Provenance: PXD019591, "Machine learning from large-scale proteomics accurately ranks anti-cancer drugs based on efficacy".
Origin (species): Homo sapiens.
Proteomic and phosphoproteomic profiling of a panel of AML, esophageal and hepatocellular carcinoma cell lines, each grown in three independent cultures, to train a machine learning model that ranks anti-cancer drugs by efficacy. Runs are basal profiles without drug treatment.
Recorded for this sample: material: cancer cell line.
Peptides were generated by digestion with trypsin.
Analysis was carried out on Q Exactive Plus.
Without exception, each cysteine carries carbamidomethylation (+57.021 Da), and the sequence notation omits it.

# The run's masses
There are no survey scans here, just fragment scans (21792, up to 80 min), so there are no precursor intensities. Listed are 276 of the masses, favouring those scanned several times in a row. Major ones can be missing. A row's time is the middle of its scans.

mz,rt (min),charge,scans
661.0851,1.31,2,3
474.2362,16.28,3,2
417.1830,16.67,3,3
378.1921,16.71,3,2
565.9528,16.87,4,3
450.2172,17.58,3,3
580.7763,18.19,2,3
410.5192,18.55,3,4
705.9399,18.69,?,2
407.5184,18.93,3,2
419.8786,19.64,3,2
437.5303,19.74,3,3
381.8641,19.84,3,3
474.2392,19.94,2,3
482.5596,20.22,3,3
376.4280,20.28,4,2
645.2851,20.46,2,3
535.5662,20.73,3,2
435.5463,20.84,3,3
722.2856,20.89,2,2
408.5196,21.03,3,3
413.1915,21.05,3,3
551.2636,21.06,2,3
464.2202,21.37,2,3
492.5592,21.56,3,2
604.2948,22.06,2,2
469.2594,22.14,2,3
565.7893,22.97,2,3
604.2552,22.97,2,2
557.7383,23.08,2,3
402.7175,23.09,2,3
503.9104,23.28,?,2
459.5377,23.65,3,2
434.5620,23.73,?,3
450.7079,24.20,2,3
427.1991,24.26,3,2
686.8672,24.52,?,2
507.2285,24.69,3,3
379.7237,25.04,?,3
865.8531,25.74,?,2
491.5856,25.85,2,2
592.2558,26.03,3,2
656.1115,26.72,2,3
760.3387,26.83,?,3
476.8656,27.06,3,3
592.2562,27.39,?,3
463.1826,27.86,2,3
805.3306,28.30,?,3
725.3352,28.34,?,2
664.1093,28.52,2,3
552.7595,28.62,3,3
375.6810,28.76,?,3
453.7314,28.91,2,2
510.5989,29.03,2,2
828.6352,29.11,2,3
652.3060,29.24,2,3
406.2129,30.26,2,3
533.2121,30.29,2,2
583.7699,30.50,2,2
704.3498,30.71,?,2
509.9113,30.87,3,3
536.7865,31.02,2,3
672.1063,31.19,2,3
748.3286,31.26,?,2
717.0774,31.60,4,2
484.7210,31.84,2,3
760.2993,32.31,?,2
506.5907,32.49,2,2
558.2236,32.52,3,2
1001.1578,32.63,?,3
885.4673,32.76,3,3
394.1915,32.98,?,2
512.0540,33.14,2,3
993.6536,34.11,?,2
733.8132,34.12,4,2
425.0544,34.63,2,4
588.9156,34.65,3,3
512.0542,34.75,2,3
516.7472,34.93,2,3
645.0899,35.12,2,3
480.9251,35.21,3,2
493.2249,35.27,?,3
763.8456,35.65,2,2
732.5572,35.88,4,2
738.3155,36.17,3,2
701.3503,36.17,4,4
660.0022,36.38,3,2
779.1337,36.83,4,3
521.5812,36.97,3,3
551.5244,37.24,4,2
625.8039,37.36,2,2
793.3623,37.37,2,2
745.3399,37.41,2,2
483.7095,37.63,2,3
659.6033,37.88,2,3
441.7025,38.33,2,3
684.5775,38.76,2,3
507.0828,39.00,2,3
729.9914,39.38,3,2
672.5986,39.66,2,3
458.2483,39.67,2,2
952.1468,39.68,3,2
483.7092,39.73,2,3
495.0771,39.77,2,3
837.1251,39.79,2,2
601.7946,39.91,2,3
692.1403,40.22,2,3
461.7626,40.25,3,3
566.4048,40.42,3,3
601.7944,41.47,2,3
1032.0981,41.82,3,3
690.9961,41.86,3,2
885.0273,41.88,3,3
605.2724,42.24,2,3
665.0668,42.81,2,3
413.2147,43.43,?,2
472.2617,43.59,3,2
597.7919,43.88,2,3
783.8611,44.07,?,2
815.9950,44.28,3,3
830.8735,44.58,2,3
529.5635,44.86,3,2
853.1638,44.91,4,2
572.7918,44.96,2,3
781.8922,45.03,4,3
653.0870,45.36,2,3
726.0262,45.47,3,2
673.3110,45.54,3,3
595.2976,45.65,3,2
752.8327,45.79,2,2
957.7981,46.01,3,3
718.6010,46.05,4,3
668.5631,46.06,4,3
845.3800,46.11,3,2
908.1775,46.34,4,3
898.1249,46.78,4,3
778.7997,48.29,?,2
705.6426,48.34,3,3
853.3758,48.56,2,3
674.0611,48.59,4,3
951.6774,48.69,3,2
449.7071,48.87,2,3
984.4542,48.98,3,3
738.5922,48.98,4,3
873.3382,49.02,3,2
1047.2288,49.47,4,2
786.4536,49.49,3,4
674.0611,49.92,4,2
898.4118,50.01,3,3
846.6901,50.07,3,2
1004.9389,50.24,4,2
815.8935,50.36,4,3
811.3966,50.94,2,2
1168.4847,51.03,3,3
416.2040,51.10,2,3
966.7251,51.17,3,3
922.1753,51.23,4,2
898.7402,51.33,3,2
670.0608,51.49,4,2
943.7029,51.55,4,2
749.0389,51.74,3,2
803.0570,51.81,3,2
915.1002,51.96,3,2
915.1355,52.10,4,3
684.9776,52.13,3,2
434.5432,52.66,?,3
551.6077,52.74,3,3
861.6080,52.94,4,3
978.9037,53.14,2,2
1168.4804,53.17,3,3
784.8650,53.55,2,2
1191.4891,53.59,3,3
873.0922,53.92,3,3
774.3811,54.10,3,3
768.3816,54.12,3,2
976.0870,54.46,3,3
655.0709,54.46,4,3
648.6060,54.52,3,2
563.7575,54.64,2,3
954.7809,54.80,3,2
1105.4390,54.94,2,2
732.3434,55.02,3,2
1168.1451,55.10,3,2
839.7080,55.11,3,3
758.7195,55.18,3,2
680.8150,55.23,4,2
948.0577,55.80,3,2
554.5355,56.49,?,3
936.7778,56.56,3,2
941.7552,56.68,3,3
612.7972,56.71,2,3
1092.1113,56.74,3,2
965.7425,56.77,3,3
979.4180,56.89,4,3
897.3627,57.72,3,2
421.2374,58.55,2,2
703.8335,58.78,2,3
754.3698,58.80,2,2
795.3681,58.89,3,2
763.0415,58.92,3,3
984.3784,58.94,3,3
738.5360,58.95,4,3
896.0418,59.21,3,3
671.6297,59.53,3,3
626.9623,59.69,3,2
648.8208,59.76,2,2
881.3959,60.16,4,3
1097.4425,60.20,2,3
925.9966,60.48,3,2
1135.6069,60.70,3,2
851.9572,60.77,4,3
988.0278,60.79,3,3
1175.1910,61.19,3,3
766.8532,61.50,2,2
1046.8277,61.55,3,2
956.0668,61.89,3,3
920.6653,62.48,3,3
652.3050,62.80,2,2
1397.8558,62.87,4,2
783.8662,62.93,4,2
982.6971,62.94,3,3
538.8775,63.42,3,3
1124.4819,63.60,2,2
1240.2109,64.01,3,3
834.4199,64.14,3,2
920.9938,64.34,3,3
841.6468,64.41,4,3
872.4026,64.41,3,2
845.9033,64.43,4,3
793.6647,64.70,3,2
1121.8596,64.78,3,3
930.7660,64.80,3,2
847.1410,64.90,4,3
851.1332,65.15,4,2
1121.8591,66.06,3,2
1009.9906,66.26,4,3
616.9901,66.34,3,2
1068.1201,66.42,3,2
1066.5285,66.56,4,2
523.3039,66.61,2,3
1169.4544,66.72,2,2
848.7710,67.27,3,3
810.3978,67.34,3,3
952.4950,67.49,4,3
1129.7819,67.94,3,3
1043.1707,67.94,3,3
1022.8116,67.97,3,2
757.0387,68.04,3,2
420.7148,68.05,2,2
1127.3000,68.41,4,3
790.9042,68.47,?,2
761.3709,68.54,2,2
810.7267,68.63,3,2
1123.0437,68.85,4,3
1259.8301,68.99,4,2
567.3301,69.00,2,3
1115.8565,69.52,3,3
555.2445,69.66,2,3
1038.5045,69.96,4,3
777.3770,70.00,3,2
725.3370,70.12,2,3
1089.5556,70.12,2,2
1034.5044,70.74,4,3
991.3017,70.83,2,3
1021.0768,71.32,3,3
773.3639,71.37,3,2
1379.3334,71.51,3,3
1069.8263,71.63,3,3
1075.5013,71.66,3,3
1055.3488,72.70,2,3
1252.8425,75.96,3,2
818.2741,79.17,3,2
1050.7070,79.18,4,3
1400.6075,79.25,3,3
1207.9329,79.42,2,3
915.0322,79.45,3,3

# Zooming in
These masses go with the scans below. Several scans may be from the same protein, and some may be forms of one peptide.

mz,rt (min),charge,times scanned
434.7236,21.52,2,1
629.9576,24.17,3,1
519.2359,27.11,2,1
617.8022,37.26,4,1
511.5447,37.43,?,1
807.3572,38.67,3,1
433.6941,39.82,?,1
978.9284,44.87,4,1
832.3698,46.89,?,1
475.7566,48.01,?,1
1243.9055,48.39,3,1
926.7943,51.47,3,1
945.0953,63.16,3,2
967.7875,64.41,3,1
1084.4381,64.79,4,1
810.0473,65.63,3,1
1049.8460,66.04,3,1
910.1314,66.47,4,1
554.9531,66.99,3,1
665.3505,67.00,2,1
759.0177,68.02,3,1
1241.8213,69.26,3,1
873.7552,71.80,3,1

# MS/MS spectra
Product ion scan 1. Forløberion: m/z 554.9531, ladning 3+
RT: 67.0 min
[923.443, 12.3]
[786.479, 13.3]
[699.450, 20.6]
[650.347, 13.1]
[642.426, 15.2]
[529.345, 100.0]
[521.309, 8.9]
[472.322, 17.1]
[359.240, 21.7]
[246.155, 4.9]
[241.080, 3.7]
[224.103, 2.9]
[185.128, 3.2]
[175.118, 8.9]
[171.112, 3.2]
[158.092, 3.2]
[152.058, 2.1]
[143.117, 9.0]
Peaks accounted for: 175.118 is y_1 +R, 246.155 is y_2 +A, 359.240 is y_3 +L, 472.322 is y_4 +L, 529.345 is y_5 +G, 642.426 is y_6 +L, 699.450 is y_7 +G, 786.479 is y_8 +S, 185.128 is b_2 +AL, 158.092 is y_1-NH3, 521.309 is b_6-H3PO4, 650.347 is b_7-H3PO4, 923.443 is b_10-H3PO4, 143.117 is internal GL-CO, 171.112 is internal GL
Match: ALS[Phospho]PGLEESGLGLLAR - very strong
Protein: Trinucleotide repeat-containing gene 18 protein (TNRC18, O15417)

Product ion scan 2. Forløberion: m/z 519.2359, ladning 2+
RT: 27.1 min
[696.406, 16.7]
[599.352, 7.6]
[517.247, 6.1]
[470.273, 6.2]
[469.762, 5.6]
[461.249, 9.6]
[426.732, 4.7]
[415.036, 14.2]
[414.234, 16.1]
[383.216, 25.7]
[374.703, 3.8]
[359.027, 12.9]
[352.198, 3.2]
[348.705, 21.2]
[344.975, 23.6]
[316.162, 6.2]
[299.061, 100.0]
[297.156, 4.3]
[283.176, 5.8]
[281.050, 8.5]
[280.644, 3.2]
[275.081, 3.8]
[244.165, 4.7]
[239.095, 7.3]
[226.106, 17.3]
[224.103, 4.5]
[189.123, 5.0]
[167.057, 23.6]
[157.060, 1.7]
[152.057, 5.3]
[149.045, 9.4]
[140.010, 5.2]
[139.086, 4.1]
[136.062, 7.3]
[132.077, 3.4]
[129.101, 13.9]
Peaks accounted for: 189.123 is y_2 +AV, 414.234 is y_4 +PQ, 599.352 is y_6 +GK, 696.406 is y_7 +P, 348.705 is y_7 2+, 383.216 is y_8-H3PO4 2+, 426.732 is y_9-H3PO4 2+, 157.060 is b_2-H2O, 283.176 is internal PGK, 297.156 is internal PQA
Match: SSS[Phospho]PGKPQAV - moderate / SS[Phospho]SPGKPQAV - very weak
Same sequence; the site is what is uncertain.
Protein: AF4/FMR2 family member 4 (AFF4, Q9UHB7)

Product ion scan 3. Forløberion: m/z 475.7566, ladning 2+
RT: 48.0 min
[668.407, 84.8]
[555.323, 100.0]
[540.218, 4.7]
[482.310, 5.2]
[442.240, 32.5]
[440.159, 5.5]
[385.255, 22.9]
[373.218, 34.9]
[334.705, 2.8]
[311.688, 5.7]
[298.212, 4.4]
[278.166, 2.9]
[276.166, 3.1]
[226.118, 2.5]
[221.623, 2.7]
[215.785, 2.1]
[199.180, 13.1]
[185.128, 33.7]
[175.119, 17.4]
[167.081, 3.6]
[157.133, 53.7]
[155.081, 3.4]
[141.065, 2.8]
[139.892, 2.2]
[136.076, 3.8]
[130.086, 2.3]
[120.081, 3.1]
Peaks accounted for: 175.119 is y_1 +R, 276.166 is y_2 +T, 373.218 is y_3 +P, 540.218 is y_4 +S[Phospho], 185.128 is b_2 +AL, 298.212 is b_3 +I, 442.240 is y_4-H3PO4, 221.623 is y_4-H3PO4 2+, 555.323 is y_5-H3PO4, 278.166 is y_5-H3PO4 2+, 668.407 is y_6-H3PO4, 334.705 is y_6-H3PO4 2+, 157.133 is a_2
Match: ALILS[Phospho]PTR - strong / ALIIS[Phospho]PTR - very weak
The I/L forms fit the peaks equally well.
Protein: ATP-dependent RNA helicase DDX54 (DDX54, Q8TDD1) (or a close relative)

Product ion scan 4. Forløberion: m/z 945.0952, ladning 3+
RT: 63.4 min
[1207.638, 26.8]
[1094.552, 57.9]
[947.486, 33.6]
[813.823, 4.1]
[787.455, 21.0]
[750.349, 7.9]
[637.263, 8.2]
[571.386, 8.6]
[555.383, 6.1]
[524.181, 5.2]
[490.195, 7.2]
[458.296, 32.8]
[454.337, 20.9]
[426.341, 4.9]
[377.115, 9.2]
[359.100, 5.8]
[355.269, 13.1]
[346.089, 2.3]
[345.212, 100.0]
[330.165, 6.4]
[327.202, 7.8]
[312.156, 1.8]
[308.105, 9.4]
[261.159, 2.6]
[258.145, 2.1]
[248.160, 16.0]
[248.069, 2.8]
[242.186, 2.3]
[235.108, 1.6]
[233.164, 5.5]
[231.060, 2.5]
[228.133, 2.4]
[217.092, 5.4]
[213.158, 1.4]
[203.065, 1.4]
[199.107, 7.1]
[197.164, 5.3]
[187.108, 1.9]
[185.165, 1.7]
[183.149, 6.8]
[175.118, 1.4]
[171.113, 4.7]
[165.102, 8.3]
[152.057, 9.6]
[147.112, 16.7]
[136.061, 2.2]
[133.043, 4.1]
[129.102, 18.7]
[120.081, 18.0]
Peaks accounted for: 147.112 is y_1 +K, 248.160 is y_2 +T, 345.212 is y_3 +P, 458.296 is y_4 +L, 787.455 is y_7 +SEI, 947.486 is y_8 +C, 1094.552 is y_9 +F, 1207.638 is y_10 +I, 242.186 is b_2 +KI, 355.269 is b_3 +I, 454.337 is b_4 +V, 555.383 is b_5 +T, 813.823 is b_14 2+, 129.102 is y_1-H2O, 327.202 is y_3-H2O, 426.341 is a_4, 171.113 is internal PT-CO, 185.165 is internal IV-CO, 199.107 is internal PT, 203.065 is internal DD-CO, 213.158 is internal IV, 231.060 is internal DD, 233.164 is internal IF-CO, 248.069 is internal CS, 261.159 is internal IF, 308.105 is internal FC, 312.156 is internal SEI-H2O, 330.165 is internal SEI, 346.089 is internal DDD, 490.195 is internal CSEI, 524.181 is internal FCSE, 120.081 is immonium F, 133.043 is immonium C(cam)
Match: KIIVTDS[Phospho]DDDDDDVIFCSEILPTK - strong
Protein: Transcriptional regulator Kaiso (ZBTB33, Q86T24)

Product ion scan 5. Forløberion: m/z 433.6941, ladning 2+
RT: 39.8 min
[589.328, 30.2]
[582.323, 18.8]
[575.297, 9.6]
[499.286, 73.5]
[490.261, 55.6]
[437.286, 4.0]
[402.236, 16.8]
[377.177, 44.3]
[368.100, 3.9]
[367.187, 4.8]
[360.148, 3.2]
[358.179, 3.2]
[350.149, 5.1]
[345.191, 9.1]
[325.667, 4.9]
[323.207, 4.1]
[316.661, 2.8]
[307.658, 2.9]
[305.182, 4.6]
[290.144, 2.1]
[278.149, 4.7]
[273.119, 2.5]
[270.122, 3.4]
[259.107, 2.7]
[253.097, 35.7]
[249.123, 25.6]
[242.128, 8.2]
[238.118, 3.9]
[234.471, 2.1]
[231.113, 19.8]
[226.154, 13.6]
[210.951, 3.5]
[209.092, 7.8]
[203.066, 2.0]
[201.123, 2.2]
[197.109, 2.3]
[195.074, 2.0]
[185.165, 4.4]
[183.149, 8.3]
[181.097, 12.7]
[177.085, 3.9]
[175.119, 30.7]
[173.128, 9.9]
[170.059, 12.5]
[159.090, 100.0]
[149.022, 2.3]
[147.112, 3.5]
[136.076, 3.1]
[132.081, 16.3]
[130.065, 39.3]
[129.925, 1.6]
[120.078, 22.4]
Peaks accounted for: 177.085 is y_2 +GT, 305.182 is y_3 +K, 402.236 is y_4 +P, 499.286 is y_5 +P, 368.100 is b_2 +WT[Phospho], 582.323 is y_6-H3PO4, 270.122 is b_2-H3PO4, 323.207 is internal PPK, 159.090 is immonium W
Match: WT[Phospho]PPKGT - very strong
Protein: Histone acetyltransferase KAT7 (KAT7, O95251)

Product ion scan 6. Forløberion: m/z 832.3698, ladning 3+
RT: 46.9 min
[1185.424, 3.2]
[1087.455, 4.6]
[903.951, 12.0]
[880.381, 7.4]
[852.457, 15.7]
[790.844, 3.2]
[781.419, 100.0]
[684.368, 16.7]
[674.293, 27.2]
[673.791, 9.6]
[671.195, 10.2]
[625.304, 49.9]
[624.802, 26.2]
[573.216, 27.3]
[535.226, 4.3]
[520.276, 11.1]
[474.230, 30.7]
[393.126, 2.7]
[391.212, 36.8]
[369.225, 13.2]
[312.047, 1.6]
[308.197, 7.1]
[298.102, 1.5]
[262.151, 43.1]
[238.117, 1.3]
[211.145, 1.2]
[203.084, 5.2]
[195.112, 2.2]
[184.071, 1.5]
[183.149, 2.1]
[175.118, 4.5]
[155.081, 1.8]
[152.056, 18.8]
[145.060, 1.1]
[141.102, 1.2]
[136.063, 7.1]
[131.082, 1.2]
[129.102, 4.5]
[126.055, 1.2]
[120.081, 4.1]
Peaks accounted for: 175.118 is y_1 +R, 262.151 is y_2 +S, 474.230 is y_4 +PD, 684.368 is y_6 +PI, 781.419 is y_7 +P, 391.212 is y_7 2+, 852.457 is y_8 +A, 903.951 is y_19 2+, 1185.424 is b_11, 393.126 is b_3-H3PO4, 671.195 is b_5-H2O, 1087.455 is b_11-H3PO4, 145.060 is internal GS, 183.149 is internal PI-CO, 195.112 is internal PP, 211.145 is internal PI, 308.197 is internal PPI, 520.276 is internal PPIPD
Match: S[Phospho]RS[Phospho]PTPPSSAGLGSNSAPPIPDSR - moderate / SRS[Phospho]PT[Phospho]PPSSAGLGSNSAPPIPDSR - very weak
Same sequence; the site is what is uncertain.
Protein: Calcium homeostasis endoplasmic reticulum protein (CHERP, Q8IWX8)

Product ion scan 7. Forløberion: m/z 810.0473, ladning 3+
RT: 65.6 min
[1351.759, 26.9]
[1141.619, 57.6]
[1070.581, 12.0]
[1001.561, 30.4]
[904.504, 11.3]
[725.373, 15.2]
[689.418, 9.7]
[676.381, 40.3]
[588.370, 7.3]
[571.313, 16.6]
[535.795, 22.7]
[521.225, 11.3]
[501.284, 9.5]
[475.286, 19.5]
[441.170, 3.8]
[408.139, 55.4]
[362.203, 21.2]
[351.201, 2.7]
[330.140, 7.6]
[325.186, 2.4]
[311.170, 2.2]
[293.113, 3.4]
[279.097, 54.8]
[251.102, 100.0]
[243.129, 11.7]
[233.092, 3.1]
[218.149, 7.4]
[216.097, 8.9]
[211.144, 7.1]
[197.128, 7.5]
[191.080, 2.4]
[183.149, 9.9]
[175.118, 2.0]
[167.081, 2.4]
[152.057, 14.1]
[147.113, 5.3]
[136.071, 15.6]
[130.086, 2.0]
Peaks accounted for: 147.113 is y_1 +K, 218.149 is y_2 +A, 362.203 is y_4 +GS, 475.286 is y_5 +L, 588.370 is y_6 +L, 689.418 is y_7 +T, 904.504 is y_9 +TN, 1001.561 is y_10 +P, 501.284 is y_10 2+, 725.373 is y_14 2+, 279.097 is b_2 +DY, 408.139 is b_3 +E, 521.225 is b_4 +I, 130.086 is y_1-NH3, 1070.581 is y_11-H3PO4, 535.795 is y_11-H3PO4 2+, 1141.619 is y_12-H3PO4, 571.313 is y_12-H3PO4 2+, 1351.759 is y_14-H3PO4, 676.381 is y_14-H3PO4 2+, 251.102 is a_2, 183.149 is internal PL-CO, 211.144 is internal PL, 216.097 is internal SQ, 293.113 is internal YE, 325.186 is internal NPL, 330.140 is internal SQN
Match: DYEIESQNPLAS[Phospho]PTNTLLGSAK - very strong
Protein: FMR1-interacting protein NUFIP2 (NUFIP2, Q7Z417)

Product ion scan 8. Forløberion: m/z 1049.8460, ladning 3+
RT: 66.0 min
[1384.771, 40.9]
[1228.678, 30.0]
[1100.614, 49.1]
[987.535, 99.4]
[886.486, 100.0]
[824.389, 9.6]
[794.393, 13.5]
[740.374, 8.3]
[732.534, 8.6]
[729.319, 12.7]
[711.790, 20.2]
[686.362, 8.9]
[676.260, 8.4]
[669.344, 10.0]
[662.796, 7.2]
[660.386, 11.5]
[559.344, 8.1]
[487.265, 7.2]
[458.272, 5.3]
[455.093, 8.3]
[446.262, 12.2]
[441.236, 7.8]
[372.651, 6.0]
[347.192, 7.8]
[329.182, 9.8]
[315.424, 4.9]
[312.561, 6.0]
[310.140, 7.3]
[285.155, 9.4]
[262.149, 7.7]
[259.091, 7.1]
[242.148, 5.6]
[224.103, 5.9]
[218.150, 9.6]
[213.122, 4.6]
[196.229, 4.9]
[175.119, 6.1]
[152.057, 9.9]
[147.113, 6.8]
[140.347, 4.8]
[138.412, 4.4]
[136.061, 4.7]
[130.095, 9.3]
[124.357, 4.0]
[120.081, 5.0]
Peaks accounted for: 147.113 is y_1 +K, 218.150 is y_2 +A, 347.192 is y_3 +E, 446.262 is y_4 +V, 559.344 is y_5 +L, 660.386 is y_6 +T, 886.486 is y_8 +PE, 987.535 is y_9 +T, 1100.614 is y_10 +L, 1228.678 is y_11 +Q, 1384.771 is y_13 +GV, 711.790 is b_13 2+, 329.182 is y_3-H2O, 824.389 is b_8-H3PO4, 662.796 is b_13-H3PO4 2+, 242.148 is internal QL, 285.155 is internal GVQ, 441.236 is internal LTPE, 669.344 is internal PETLVE
Match: VDS[Phospho]PGRTEPCTAALDLGVQLTPETLVEAK - moderate / VDSPGRT[Phospho]EPCTAALDLGVQLTPETLVEAK - very weak
Same sequence; the site is what is uncertain.
Protein: Trinucleotide repeat-containing gene 18 protein (TNRC18, O15417)

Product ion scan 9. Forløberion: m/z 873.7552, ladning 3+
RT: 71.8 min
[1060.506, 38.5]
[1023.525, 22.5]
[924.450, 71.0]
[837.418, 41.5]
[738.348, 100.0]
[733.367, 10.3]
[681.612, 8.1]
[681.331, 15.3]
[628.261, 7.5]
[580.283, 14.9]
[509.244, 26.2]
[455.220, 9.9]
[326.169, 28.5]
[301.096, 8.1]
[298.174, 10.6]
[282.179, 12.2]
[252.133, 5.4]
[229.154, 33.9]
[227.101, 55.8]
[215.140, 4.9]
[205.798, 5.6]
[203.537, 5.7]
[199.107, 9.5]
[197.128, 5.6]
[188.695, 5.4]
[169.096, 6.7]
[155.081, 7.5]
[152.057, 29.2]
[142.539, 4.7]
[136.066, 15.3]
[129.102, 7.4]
Peaks accounted for: 509.244 is y_4, 580.283 is y_5 +A, 681.331 is y_6 +T, 738.348 is y_7 +G, 837.418 is y_8 +V, 924.450 is y_9 +S, 1023.525 is y_10 +V, 215.140 is b_2 +TL, 197.128 is b_2-H2O, 1060.506 is b_10-H3PO4, 169.096 is internal AP, 199.107 is internal PT, 227.101 is internal PE, 282.179 is internal LAP, 326.169 is internal PEV
Match: TLCGT[Phospho]PTYLAPEVLVSVGTAGYNR - weak / T[Phospho]LCGTPTYLAPEVLVSVGTAGYNR - very weak / TLCGTPT[Phospho]YLAPEVLVSVGTAGYNR - very weak
Same sequence; the site is what is uncertain.
Protein: Serine/threonine-protein kinase Chk2 (CHEK2, O96017)

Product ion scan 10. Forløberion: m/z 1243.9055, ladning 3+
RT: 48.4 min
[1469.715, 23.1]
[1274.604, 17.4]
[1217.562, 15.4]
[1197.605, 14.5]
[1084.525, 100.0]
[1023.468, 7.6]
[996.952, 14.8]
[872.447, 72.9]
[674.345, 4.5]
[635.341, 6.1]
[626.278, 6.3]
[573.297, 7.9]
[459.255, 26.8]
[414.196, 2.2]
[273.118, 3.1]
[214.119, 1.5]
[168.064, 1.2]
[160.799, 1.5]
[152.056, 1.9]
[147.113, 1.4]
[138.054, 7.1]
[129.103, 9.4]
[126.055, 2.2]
Peaks accounted for: 147.113 is y_1 +K, 459.255 is y_5, 573.297 is y_6 +N, 674.345 is y_7 +T, 872.447 is y_9 +PT, 1084.525 is y_11 +PD, 1197.605 is y_12 +L, 1469.715 is y_15 +SGQ, 635.341 is b_5, 129.103 is y_1-H2O, 996.952 is b_18-H3PO4 2+, 1274.604 is b_24-H3PO4 2+, 273.118 is internal SGQ, 414.196 is internal PTTN, 626.278 is internal PDPTTN
Match: KYTLENKEEGSLS[Phospho]DTEADAVSGQLPDPTTNPSAGK - very weak / KYTLENKEEGS[Phospho]LSDTEADAVSGQLPDPTTNPSAGK - very weak / KYTLENKEEGSLSDT[Phospho]EADAVSGQLPDPTTNPSAGK - very weak
Same sequence; the site is what is uncertain.
Protein: Leucine-rich repeat-containing protein 47 (LRRC47, Q8N1G4)

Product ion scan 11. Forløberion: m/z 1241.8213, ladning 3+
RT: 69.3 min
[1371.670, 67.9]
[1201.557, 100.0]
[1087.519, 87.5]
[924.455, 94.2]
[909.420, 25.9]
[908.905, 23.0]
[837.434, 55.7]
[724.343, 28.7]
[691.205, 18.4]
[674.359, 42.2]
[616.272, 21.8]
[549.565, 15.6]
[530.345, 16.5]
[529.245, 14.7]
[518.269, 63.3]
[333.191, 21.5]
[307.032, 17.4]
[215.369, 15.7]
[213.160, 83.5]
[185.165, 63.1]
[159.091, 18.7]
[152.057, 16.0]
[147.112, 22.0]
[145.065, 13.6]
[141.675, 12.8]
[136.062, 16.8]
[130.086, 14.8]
Peaks accounted for: 147.112 is y_1 +K, 333.191 is y_2 +W, 518.269 is y_4 +NA, 674.359 is y_6 +GV, 837.434 is y_7 +Y, 924.455 is y_8 +S, 1087.519 is y_9 +Y, 1201.557 is y_10 +N, 1371.670 is y_12 +GL, 908.905 is y_16 2+, 213.160 is b_2 +LV, 130.086 is y_1-NH3, 185.165 is a_2, 616.272 is internal PSCTGL, 159.091 is immonium W
Match: LVLS[Phospho]ES[Phospho]CSRDSMSS[Phospho]QPSCTGLNYSYGVNAWK - very weak / LVLS[Phospho]ES[Phospho]CSRDSMS[Phospho]SQPSCTGLNYSYGVNAWK - very weak / LVLS[Phospho]ESCS[Phospho]RDSMSS[Phospho]QPSCTGLNYSYGVNAWK - very weak / LVLS[Phospho]ESCS[Phospho]RDSMS[Phospho]SQPSCTGLNYSYGVNAWK - very weak
Same sequence; the site is what is uncertain.
Protein: Zinc finger MYM-type protein 3 (ZMYM3, Q14202), if the peptide is right

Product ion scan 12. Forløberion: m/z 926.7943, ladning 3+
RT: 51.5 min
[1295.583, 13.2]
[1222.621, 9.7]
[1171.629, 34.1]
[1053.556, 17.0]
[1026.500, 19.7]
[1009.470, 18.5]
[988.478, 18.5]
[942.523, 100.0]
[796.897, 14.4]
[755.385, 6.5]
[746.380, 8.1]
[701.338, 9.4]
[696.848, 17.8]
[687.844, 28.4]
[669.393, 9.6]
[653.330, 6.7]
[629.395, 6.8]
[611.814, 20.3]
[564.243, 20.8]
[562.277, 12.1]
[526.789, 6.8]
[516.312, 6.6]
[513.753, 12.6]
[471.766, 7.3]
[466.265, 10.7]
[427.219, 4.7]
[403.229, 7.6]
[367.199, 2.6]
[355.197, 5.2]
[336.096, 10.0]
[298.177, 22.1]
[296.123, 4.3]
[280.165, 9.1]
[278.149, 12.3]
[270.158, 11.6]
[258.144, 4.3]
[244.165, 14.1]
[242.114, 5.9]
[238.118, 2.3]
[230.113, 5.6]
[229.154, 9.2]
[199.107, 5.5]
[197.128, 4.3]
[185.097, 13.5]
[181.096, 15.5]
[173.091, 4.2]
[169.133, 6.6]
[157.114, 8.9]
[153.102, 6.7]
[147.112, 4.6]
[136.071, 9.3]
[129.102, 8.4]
Peaks accounted for: 147.112 is y_1 +K, 403.229 is y_3 +QQ, 516.312 is y_4 +L, 629.395 is y_5 +L, 942.523 is y_8 +PSE, 471.766 is y_8 2+, 1171.629 is y_10 +TQ, 129.102 is y_1-H2O, 258.144 is y_2-NH3, 1053.556 is y_9-NH3, 526.789 is y_9-H2O 2+, 181.096 is b_2-H3PO4, 278.149 is b_3-H3PO4, 701.338 is b_7-H3PO4, 1026.500 is b_10-H3PO4, 513.753 is b_10-H3PO4 2+, 562.277 is b_11-H3PO4 2+, 1222.621 is b_12-H3PO4, 611.814 is b_12-H3PO4 2+, 755.385 is b_15-H3PO4 2+, 169.133 is internal PV-CO, 173.091 is internal TA, 197.128 is internal PV, 199.107 is internal PT, 230.113 is internal TQ, 280.165 is internal PVT-H2O, 298.177 is internal PVT, 367.199 is internal PPTA, 427.219 is internal EPVT
Match: T[Phospho]PPTANHPVEPVTSVTQPSELLQQK - strong / TPPT[Phospho]ANHPVEPVTSVTQPSELLQQK - very weak
Same sequence; the site is what is uncertain.
Protein: Protein transport protein Sec24B (SEC24B, O95487)

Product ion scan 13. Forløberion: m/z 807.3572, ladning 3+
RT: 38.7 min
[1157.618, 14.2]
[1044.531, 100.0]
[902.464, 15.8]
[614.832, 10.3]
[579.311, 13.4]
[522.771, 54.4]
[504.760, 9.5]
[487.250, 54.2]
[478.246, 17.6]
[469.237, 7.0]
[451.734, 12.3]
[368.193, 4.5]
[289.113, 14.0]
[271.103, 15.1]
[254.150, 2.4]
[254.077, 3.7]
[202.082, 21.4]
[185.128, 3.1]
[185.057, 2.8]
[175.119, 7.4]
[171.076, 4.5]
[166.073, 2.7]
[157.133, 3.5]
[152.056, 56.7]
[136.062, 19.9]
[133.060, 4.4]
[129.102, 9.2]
Peaks accounted for: 133.060 is y_1 +N, 902.464 is b_10, 451.734 is b_10 2+, 487.250 is b_11 2+ +A, 1044.531 is b_12 +A, 522.771 is b_12 2+, 1157.618 is b_13 +I, 579.311 is b_13 2+, 614.832 is b_14 2+ +A, 202.082 is y_2-H3PO4, 289.113 is y_3-H3PO4, 478.246 is b_11-H2O 2+, 157.133 is internal AI-CO, 185.128 is internal AI, 368.193 is internal PAGAA
Match: KSVSTSSPAGAAIASTSGASNNSSS[Phospho]N - weak / KSVSTSSPAGAAIASTSGASNNSS[Phospho]SN - very weak / KSVSTSSPAGAAIASTSGAS[Phospho]NNSSSN - very weak / KSVSTSSPAGAAIASTS[Phospho]GASNNSSSN - very weak
Same sequence; the site is what is uncertain.
Protein: Serine/threonine-protein kinase tousled-like 2 (TLK2, Q86UE8), if the peptide is right

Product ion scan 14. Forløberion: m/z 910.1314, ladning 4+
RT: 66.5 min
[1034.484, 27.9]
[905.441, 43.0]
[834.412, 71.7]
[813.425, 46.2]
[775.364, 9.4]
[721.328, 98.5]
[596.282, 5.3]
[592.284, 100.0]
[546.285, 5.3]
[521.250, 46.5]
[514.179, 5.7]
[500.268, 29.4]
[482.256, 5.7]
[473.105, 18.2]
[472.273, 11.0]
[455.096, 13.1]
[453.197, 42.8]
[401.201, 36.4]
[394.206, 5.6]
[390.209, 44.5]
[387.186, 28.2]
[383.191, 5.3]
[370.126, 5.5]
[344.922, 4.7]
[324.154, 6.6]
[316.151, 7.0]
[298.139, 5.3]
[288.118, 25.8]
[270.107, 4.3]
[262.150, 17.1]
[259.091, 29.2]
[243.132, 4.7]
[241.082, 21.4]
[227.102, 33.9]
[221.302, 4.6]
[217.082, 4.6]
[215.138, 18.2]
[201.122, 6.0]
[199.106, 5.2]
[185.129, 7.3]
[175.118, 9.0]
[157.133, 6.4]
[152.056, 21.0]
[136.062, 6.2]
Peaks accounted for: 175.118 is y_1 +R, 262.150 is y_2 +S, 390.209 is y_3 +Q, 521.250 is y_4 +M, 592.284 is y_5 +A, 721.328 is y_6 +E, 834.412 is y_7 +L, 905.441 is y_8 +A, 1034.484 is y_9 +E, 201.122 is b_2 +VT, 316.151 is b_3 +D, 387.186 is b_4 +A, 500.268 is b_5 +L, 298.139 is b_3-H2O, 482.256 is b_5-H2O, 472.273 is a_5, 157.133 is internal AL-CO, 185.129 is internal AL, 199.106 is internal PE-CO, 215.138 is internal LE-CO, 217.082 is internal TD, 227.102 is internal PE, 241.082 is internal EE-H2O, 243.132 is internal LE, 259.091 is internal EE, 270.107 is internal TDA-H2O, 288.118 is internal TDA, 324.154 is internal PEP, 401.201 is internal TDAL, 453.197 is internal PEPE
Match: VTDALPEPEPPGAMAAS[Phospho]EDEEEEEEALEAMQSR - strong
Protein: Charged multivesicular body protein 3 (CHMP3, Q9Y3E7)

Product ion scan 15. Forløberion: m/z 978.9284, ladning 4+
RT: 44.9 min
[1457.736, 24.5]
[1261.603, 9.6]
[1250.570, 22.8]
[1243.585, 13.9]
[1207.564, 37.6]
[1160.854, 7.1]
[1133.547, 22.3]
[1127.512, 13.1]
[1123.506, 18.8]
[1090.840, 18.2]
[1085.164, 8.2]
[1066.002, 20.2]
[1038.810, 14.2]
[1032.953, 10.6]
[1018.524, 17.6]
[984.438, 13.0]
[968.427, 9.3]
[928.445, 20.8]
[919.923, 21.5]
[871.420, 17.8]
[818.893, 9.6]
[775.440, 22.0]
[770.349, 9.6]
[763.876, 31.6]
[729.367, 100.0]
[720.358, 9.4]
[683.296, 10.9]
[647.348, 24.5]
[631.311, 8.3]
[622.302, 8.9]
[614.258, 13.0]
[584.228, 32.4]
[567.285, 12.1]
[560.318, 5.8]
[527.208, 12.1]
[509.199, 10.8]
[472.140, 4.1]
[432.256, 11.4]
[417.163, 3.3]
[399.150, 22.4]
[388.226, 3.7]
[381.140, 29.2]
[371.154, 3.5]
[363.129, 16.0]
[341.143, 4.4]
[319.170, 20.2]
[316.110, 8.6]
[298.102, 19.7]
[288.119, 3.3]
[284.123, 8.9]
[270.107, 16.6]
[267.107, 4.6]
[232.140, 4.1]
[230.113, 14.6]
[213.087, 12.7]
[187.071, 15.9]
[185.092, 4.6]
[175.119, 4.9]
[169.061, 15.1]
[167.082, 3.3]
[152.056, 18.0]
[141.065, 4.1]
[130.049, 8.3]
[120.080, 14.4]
Peaks accounted for: 175.119 is y_1 +R, 232.140 is y_2 +G, 319.170 is y_3 +S, 432.256 is y_4 +L, 560.318 is y_5 +Q, 647.348 is y_6 +S, 775.440 is y_7 +K, 388.226 is y_7 2+, 1018.524 is y_9 +QD, 1133.547 is y_10 +D, 567.285 is y_10 2+, 1261.603 is y_11 +Q, 631.311 is y_11 2+, 1457.736 is y_13 +PV, 729.367 is y_13 2+, 1123.506 is y_30 3+, 187.071 is b_2 +EG, 316.110 is b_3 +E, 417.163 is b_4 +T, 1243.585 is y_11-H2O, 622.302 is y_11-H2O 2+, 720.358 is y_13-H2O 2+, 763.876 is y_14-H3PO4 2+, 871.420 is y_16-H3PO4 2+, 928.445 is y_17-H3PO4 2+, 968.427 is y_17-H2O 2+, 1032.953 is y_18-NH3 2+, 1066.002 is y_19-H3PO4 2+, 1207.564 is y_22-H3PO4 2+, 169.061 is b_2-H2O, 298.102 is b_3-H2O, 399.150 is b_4-H2O, 527.208 is b_5-H2O, 584.228 is b_6-H2O, 683.296 is b_7-H2O, 288.119 is a_3, 167.082 is internal SP-H2O, 185.092 is internal SP, 230.113 is internal TQ, 267.107 is internal EH, 284.123 is internal PAD, 371.154 is internal SPAD, 120.080 is immonium F
Match: EGETQGVAFEHESPADFQNSQS[Phospho]PVQDQDKSQLSGR - strong / EGETQGVAFEHESPADFQNS[Phospho]QSPVQDQDKSQLSGR - very weak
Same sequence; the site is what is uncertain.
Protein: RNA-binding protein 6 (RBM6, P78332)

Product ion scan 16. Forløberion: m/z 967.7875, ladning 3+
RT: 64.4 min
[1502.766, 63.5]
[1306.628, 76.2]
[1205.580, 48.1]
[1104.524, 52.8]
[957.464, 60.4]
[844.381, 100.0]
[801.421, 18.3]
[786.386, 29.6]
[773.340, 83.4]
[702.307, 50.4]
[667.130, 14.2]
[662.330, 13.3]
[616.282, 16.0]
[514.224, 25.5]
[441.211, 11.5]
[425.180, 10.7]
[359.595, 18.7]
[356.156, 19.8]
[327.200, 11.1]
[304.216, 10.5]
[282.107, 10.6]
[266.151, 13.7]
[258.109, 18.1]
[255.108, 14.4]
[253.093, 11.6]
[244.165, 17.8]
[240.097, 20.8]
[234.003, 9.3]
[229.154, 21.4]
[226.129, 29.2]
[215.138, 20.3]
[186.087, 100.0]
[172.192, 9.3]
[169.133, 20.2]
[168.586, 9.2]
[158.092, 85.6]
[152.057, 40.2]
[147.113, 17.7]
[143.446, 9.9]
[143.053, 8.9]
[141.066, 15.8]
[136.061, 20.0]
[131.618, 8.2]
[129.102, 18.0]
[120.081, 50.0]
Peaks accounted for: 147.113 is y_1 +K, 514.224 is y_4 +HDD, 702.307 is y_6 +ST, 773.340 is y_7 +A, 844.381 is y_8 +A, 957.464 is y_9 +L, 1104.524 is y_10 +F, 1205.580 is y_11 +T, 1306.628 is y_12 +T, 186.087 is b_2 +NA, 129.102 is y_1-H2O, 786.386 is y_15-H3PO4 2+, 255.108 is b_3-H2O, 356.156 is b_4-H2O, 158.092 is a_2, 253.093 is internal HD, 120.081 is immonium F
Match: NASTSTSVINVTGS[Phospho]PVTTFLAASTHDDK - moderate
Protein: E3 ubiquitin-protein ligase MSL2 (MSL2, Q9HCI7), if the peptide is right

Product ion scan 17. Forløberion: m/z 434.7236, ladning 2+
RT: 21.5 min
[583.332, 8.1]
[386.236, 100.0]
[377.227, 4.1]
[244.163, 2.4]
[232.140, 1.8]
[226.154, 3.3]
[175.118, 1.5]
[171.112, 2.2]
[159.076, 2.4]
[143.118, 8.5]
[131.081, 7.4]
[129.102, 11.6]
Peaks accounted for: 175.118 is y_1 +R, 232.140 is y_2 +G
Match: KAKQT[Phospho]GR - weak
Protein: E3 ubiquitin-protein ligase HUWE1 (HUWE1, Q7Z6Z7), if the peptide is right

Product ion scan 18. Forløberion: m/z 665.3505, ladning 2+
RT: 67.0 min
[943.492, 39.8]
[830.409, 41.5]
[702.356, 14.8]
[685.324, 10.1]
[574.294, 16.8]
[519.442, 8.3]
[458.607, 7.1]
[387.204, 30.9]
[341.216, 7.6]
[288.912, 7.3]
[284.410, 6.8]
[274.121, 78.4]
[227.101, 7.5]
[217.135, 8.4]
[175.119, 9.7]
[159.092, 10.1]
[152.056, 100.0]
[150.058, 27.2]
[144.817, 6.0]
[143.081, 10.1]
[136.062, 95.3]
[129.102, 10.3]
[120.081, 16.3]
Peaks accounted for: 175.119 is y_1 +R, 574.294 is y_5, 702.356 is y_6 +Q, 830.409 is y_7 +Q, 943.492 is y_8 +L, 143.081 is b_1 +[Carbamyl]-V, 274.121 is b_2 +M, 387.204 is b_3 +L, 685.324 is y_6-NH3
Match: [Carbamyl]-VMLLQQGLNDR - strong
Protein: Condensin complex subunit 3 (NCAPG, Q9BPX3)

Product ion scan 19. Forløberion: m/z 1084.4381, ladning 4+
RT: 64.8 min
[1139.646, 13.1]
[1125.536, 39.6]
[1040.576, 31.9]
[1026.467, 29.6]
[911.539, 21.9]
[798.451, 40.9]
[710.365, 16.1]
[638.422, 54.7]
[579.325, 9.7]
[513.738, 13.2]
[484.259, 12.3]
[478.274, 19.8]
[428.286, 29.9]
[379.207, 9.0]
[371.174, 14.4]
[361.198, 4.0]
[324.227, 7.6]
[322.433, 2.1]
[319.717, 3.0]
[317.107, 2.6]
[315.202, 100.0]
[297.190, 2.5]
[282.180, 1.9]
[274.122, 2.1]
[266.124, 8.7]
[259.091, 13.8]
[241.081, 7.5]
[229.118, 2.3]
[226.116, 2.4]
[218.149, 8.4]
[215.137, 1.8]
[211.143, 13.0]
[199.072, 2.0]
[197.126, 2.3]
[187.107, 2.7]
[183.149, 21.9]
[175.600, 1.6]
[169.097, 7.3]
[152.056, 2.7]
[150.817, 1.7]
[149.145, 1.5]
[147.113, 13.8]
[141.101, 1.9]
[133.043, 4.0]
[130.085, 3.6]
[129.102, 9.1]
Peaks accounted for: 147.113 is y_1 +K, 218.149 is y_2 +A, 315.202 is y_3 +P, 428.286 is y_4 +L, 638.422 is y_6 +PI, 319.717 is y_6 2+, 798.451 is y_7 +C, 911.539 is y_8 +L, 1040.576 is y_9 +E, 1139.646 is y_10 +V, 266.124 is b_2 +HQ, 379.207 is b_3 +I, 478.274 is b_4 +V, 579.325 is b_5 +T, 710.365 is b_6 +M, 1026.467 is b_9 +SND, 513.738 is b_9 2+, 1125.536 is b_10 +V, 129.102 is y_1-H2O, 130.085 is y_1-NH3, 297.190 is y_3-H2O, 361.198 is b_3-H2O, 141.101 is internal PA-CO, 169.097 is internal PA, 183.149 is internal PI-CO, 187.107 is internal VS, 211.143 is internal PI, 229.118 is internal EV, 241.081 is internal EE-H2O, 259.091 is internal EE, 274.122 is internal LC, 282.180 is internal LPA, 317.107 is internal SND, 324.227 is internal PIL, 371.174 is internal LCP, 484.259 is internal LCPI, 133.043 is immonium C(cam)
Match: HQIVTMSNDVSEEES[Phospho]EEEEEDS[Phospho]DEEEVELCPILPAK - weak / HQIVTMSNDVS[Phospho]EEES[Phospho]EEEEEDSDEEEVELCPILPAK - very weak / HQIVTMSNDVS[Phospho]EEESEEEEEDS[Phospho]DEEEVELCPILPAK - very weak
Same sequence; the site is what is uncertain.
Protein: Nucleoplasmin-3 (NPM3, O75607)

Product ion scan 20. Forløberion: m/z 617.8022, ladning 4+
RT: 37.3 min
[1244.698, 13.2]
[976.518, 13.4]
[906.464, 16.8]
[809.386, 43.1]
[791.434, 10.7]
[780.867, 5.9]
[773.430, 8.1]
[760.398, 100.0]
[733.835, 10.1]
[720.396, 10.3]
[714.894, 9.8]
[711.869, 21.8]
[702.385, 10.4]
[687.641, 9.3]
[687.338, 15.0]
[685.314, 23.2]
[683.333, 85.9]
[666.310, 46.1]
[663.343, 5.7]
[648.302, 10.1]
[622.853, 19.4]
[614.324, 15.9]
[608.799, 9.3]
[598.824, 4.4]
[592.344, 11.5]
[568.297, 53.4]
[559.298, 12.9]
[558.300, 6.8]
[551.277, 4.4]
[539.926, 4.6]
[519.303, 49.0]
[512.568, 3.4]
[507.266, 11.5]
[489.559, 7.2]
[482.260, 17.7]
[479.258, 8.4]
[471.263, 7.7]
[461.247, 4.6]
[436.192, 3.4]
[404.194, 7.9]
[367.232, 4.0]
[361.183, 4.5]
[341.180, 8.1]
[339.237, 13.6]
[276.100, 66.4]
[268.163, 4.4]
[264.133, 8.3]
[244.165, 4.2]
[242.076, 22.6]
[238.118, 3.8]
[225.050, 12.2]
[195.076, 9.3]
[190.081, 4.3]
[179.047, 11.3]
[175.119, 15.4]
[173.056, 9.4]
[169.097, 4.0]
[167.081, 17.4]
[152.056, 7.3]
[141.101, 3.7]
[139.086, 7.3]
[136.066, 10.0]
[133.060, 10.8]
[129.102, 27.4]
Peaks accounted for: 179.047 is y_1 +C, 276.100 is y_2 +P, 404.194 is y_3 +K, 809.386 is y_13 2+, 539.926 is y_13 3+, 268.163 is b_3 +PGL, 367.232 is b_4 +V, 482.260 is b_5 +D, 683.333 is b_7 +SN, 598.824 is y_10-H3PO4 2+, 663.343 is y_11-H3PO4 2+, 711.869 is y_12-H3PO4 2+, 760.398 is y_13-H3PO4 2+, 551.277 is b_6-H2O, 666.310 is b_7-NH3, 339.237 is a_4, 141.101 is internal PA-CO, 169.097 is internal PA
Match: PGLVDSNPAPPES[Phospho]QEKKPLKPC - very strong
Protein: Cytochrome c oxidase copper chaperone (COX17, Q14061)

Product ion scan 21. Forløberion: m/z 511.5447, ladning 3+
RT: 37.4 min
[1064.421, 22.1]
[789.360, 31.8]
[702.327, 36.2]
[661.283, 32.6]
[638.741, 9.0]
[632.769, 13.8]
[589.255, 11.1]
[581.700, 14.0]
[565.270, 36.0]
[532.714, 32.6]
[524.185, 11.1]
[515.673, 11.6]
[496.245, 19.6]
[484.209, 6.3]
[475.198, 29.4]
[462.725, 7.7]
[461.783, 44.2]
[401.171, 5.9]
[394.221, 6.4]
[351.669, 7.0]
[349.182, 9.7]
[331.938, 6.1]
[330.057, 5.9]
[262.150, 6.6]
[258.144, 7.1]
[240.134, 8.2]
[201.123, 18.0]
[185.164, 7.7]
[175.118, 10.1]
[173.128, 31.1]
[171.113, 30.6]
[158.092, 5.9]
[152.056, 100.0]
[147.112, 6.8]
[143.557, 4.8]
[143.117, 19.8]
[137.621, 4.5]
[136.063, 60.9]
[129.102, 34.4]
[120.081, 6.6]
Peaks accounted for: 175.118 is y_1 +R, 262.150 is y_2 +S, 349.182 is y_3 +S, 496.245 is y_4 +F, 524.185 is y_8 2+, 581.700 is y_9 2+ +D, 171.113 is b_2 +LG, 258.144 is b_3 +S, 158.092 is y_1-NH3, 565.270 is y_5-H3PO4, 702.327 is y_6-H3PO4, 351.669 is y_6-H3PO4 2+, 789.360 is y_7-H3PO4, 475.198 is y_8-H3PO4 2+, 515.673 is y_8-NH3 2+, 1064.421 is y_9-H3PO4, 532.714 is y_9-H3PO4 2+, 589.255 is y_10-H3PO4 2+, 632.769 is y_11-H3PO4 2+, 661.283 is y_12-H3PO4 2+, 240.134 is b_3-H2O, 143.117 is a_2, 173.128 is internal SL-CO, 201.123 is internal SL, 120.081 is immonium F
Match: LGSLDCSHS[Phospho]FSSR - very strong
Protein: Trinucleotide repeat-containing gene 6A protein (TNRC6A, Q8NDV7)

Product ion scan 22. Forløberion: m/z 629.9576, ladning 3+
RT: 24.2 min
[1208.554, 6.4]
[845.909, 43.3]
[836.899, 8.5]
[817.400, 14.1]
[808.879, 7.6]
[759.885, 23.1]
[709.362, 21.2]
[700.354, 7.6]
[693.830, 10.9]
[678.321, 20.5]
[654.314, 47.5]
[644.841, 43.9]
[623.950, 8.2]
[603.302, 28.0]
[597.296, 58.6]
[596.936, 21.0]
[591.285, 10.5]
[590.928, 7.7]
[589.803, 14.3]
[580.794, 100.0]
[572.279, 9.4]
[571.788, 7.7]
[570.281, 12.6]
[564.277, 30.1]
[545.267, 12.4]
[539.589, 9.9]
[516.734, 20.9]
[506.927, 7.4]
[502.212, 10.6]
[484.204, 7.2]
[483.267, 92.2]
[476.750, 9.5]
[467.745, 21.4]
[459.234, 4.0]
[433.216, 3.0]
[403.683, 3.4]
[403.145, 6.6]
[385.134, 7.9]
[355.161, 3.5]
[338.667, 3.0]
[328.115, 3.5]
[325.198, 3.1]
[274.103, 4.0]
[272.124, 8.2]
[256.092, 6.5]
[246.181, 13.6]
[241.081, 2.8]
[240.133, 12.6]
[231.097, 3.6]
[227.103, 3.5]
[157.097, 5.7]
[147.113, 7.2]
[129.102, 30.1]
Peaks accounted for: 483.267 is y_4, 403.683 is y_6 2+ +RS[Phospho], 516.734 is y_8 2+ +PE, 693.830 is y_11 2+ +KPE, 808.879 is y_13 2+ +TE, 539.589 is y_13 3+, 596.936 is y_15 3+ +GD, 157.097 is b_2 +VG, 272.124 is b_3 +D, 502.212 is b_5 +TE, 467.745 is y_8-H3PO4 2+, 580.794 is y_10-H3PO4 2+, 644.841 is y_11-H3PO4 2+, 759.885 is y_13-H3PO4 2+, 817.400 is y_14-H3PO4 2+, 845.909 is y_15-H3PO4 2+, 355.161 is b_4-H2O, 484.204 is b_5-H2O, 654.314 is b_12-H3PO4 2+, 129.102 is a_2, 597.296 is p-H3PO4 3+, 623.950 is p-H2O 3+, 227.103 is internal PE, 231.097 is internal TE, 256.092 is internal GDT-H2O, 274.103 is internal GDT, 403.145 is internal GDTE
Match: VGDTEKPEPERS[Phospho]PPNR - very strong
Protein: Splicing factor C9orf78 (C9orf78, Q9NZ63)

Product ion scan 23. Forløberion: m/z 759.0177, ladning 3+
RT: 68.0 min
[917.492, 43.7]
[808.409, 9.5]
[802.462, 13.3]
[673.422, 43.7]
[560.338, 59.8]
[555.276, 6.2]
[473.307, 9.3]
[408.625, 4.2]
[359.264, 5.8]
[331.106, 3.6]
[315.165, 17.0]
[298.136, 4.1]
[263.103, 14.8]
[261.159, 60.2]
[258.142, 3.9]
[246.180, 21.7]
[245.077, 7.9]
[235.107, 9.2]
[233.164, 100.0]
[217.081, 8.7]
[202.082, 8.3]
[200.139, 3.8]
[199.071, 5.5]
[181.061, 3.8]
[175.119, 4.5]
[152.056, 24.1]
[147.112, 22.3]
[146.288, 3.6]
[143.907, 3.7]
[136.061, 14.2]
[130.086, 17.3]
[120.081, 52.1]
Peaks accounted for: 147.112 is y_1 +K, 246.180 is y_2 +V, 359.264 is y_3 +L, 473.307 is y_4 +N, 560.338 is y_5 +S, 673.422 is y_6 +I, 802.462 is y_7 +E, 917.492 is y_8 +D, 261.159 is b_2 +FI, 130.086 is y_1-NH3, 233.164 is a_2, 199.071 is internal SE-H2O, 202.082 is internal NS, 217.081 is internal SE, 245.077 is internal ED, 315.165 is internal ISN, 120.081 is immonium F
Match: FIIGS[Phospho]VSEDNSEDEISNLVK - weak / FIIGSVS[Phospho]EDNSEDEISNLVK - very weak / FIIGSVSEDNS[Phospho]EDEISNLVK - very weak
Same sequence; the site is what is uncertain.
Protein: Acetyl-CoA carboxylase 1 (ACACA, Q13085)

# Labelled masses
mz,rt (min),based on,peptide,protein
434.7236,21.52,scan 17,KAKQT[Phospho]GR (uncertain),"HUWE1, if the peptide is right"
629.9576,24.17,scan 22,VGDTEKPEPERS[Phospho]PPNR,C9orf78
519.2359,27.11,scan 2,SSS[Phospho]PGKPQAV (site uncertain),AFF4
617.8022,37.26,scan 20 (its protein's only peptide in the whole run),PGLVDSNPAPPES[Phospho]QEKKPLKPC,COX17 (rests on one peptide)
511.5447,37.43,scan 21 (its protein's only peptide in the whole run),LGSLDCSHS[Phospho]FSSR,TNRC6A (rests on one peptide)
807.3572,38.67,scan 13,KSVSTSSPAGAAIASTSGASNNSSS[Phospho]N (uncertain),"TLK2, if the peptide is right"
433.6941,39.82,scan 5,WT[Phospho]PPKGT,KAT7
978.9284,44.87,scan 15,EGETQGVAFEHESPADFQNSQS[Phospho]PVQDQDKSQLSGR (site uncertain),RBM6
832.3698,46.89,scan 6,S[Phospho]RS[Phospho]PTPPSSAGLGSNSAPPIPDSR (site uncertain),CHERP
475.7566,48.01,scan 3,ALILS[Phospho]PTR,DDX54 (or a close relative)
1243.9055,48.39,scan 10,KYTLENKEEGSLS[Phospho]DTEADAVSGQLPDPTTNPSAGK (site uncertain),LRRC47
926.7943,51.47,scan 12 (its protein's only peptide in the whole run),T[Phospho]PPTANHPVEPVTSVTQPSELLQQK (site uncertain),SEC24B (rests on one peptide)
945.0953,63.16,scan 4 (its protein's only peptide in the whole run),KIIVTDS[Phospho]DDDDDDVIFCSEILPTK,ZBTB33 (rests on one peptide)
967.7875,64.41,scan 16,NASTSTSVINVTGS[Phospho]PVTTFLAASTHDDK (uncertain),"MSL2, if the peptide is right"
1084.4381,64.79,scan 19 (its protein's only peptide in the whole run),HQIVTMSNDVSEEES[Phospho]EEEEEDS[Phospho]DEEEVELCPILPAK (site uncertain),NPM3 (rests on one peptide)
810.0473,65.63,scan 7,DYEIESQNPLAS[Phospho]PTNTLLGSAK,NUFIP2
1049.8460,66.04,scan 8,VDS[Phospho]PGRTEPCTAALDLGVQLTPETLVEAK (site uncertain),TNRC18
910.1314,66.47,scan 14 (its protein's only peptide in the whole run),VTDALPEPEPPGAMAAS[Phospho]EDEEEEEEALEAMQSR,CHMP3 (rests on one peptide)
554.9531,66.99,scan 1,ALS[Phospho]PGLEESGLGLLAR,TNRC18
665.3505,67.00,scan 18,[Carbamyl]-VMLLQQGLNDR,NCAPG
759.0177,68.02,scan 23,FIIGS[Phospho]VSEDNSEDEISNLVK (site uncertain),ACACA
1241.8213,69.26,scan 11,LVLS[Phospho]ES[Phospho]CSRDSMSS[Phospho]QPSCTGLNYSYGVNAWK (only a guess),"ZMYM3, if the peptide is right"
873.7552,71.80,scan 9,TLCGT[Phospho]PTYLAPEVLVSVGTAGYNR (site uncertain),CHEK2

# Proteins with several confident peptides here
- Scans 1 and 8: 2 peptides of Trinucleotide repeat-containing gene 18 protein (TNRC18, O15417). These scans cover residues 1230-1258 and 1855-1870 of its 2968 residues.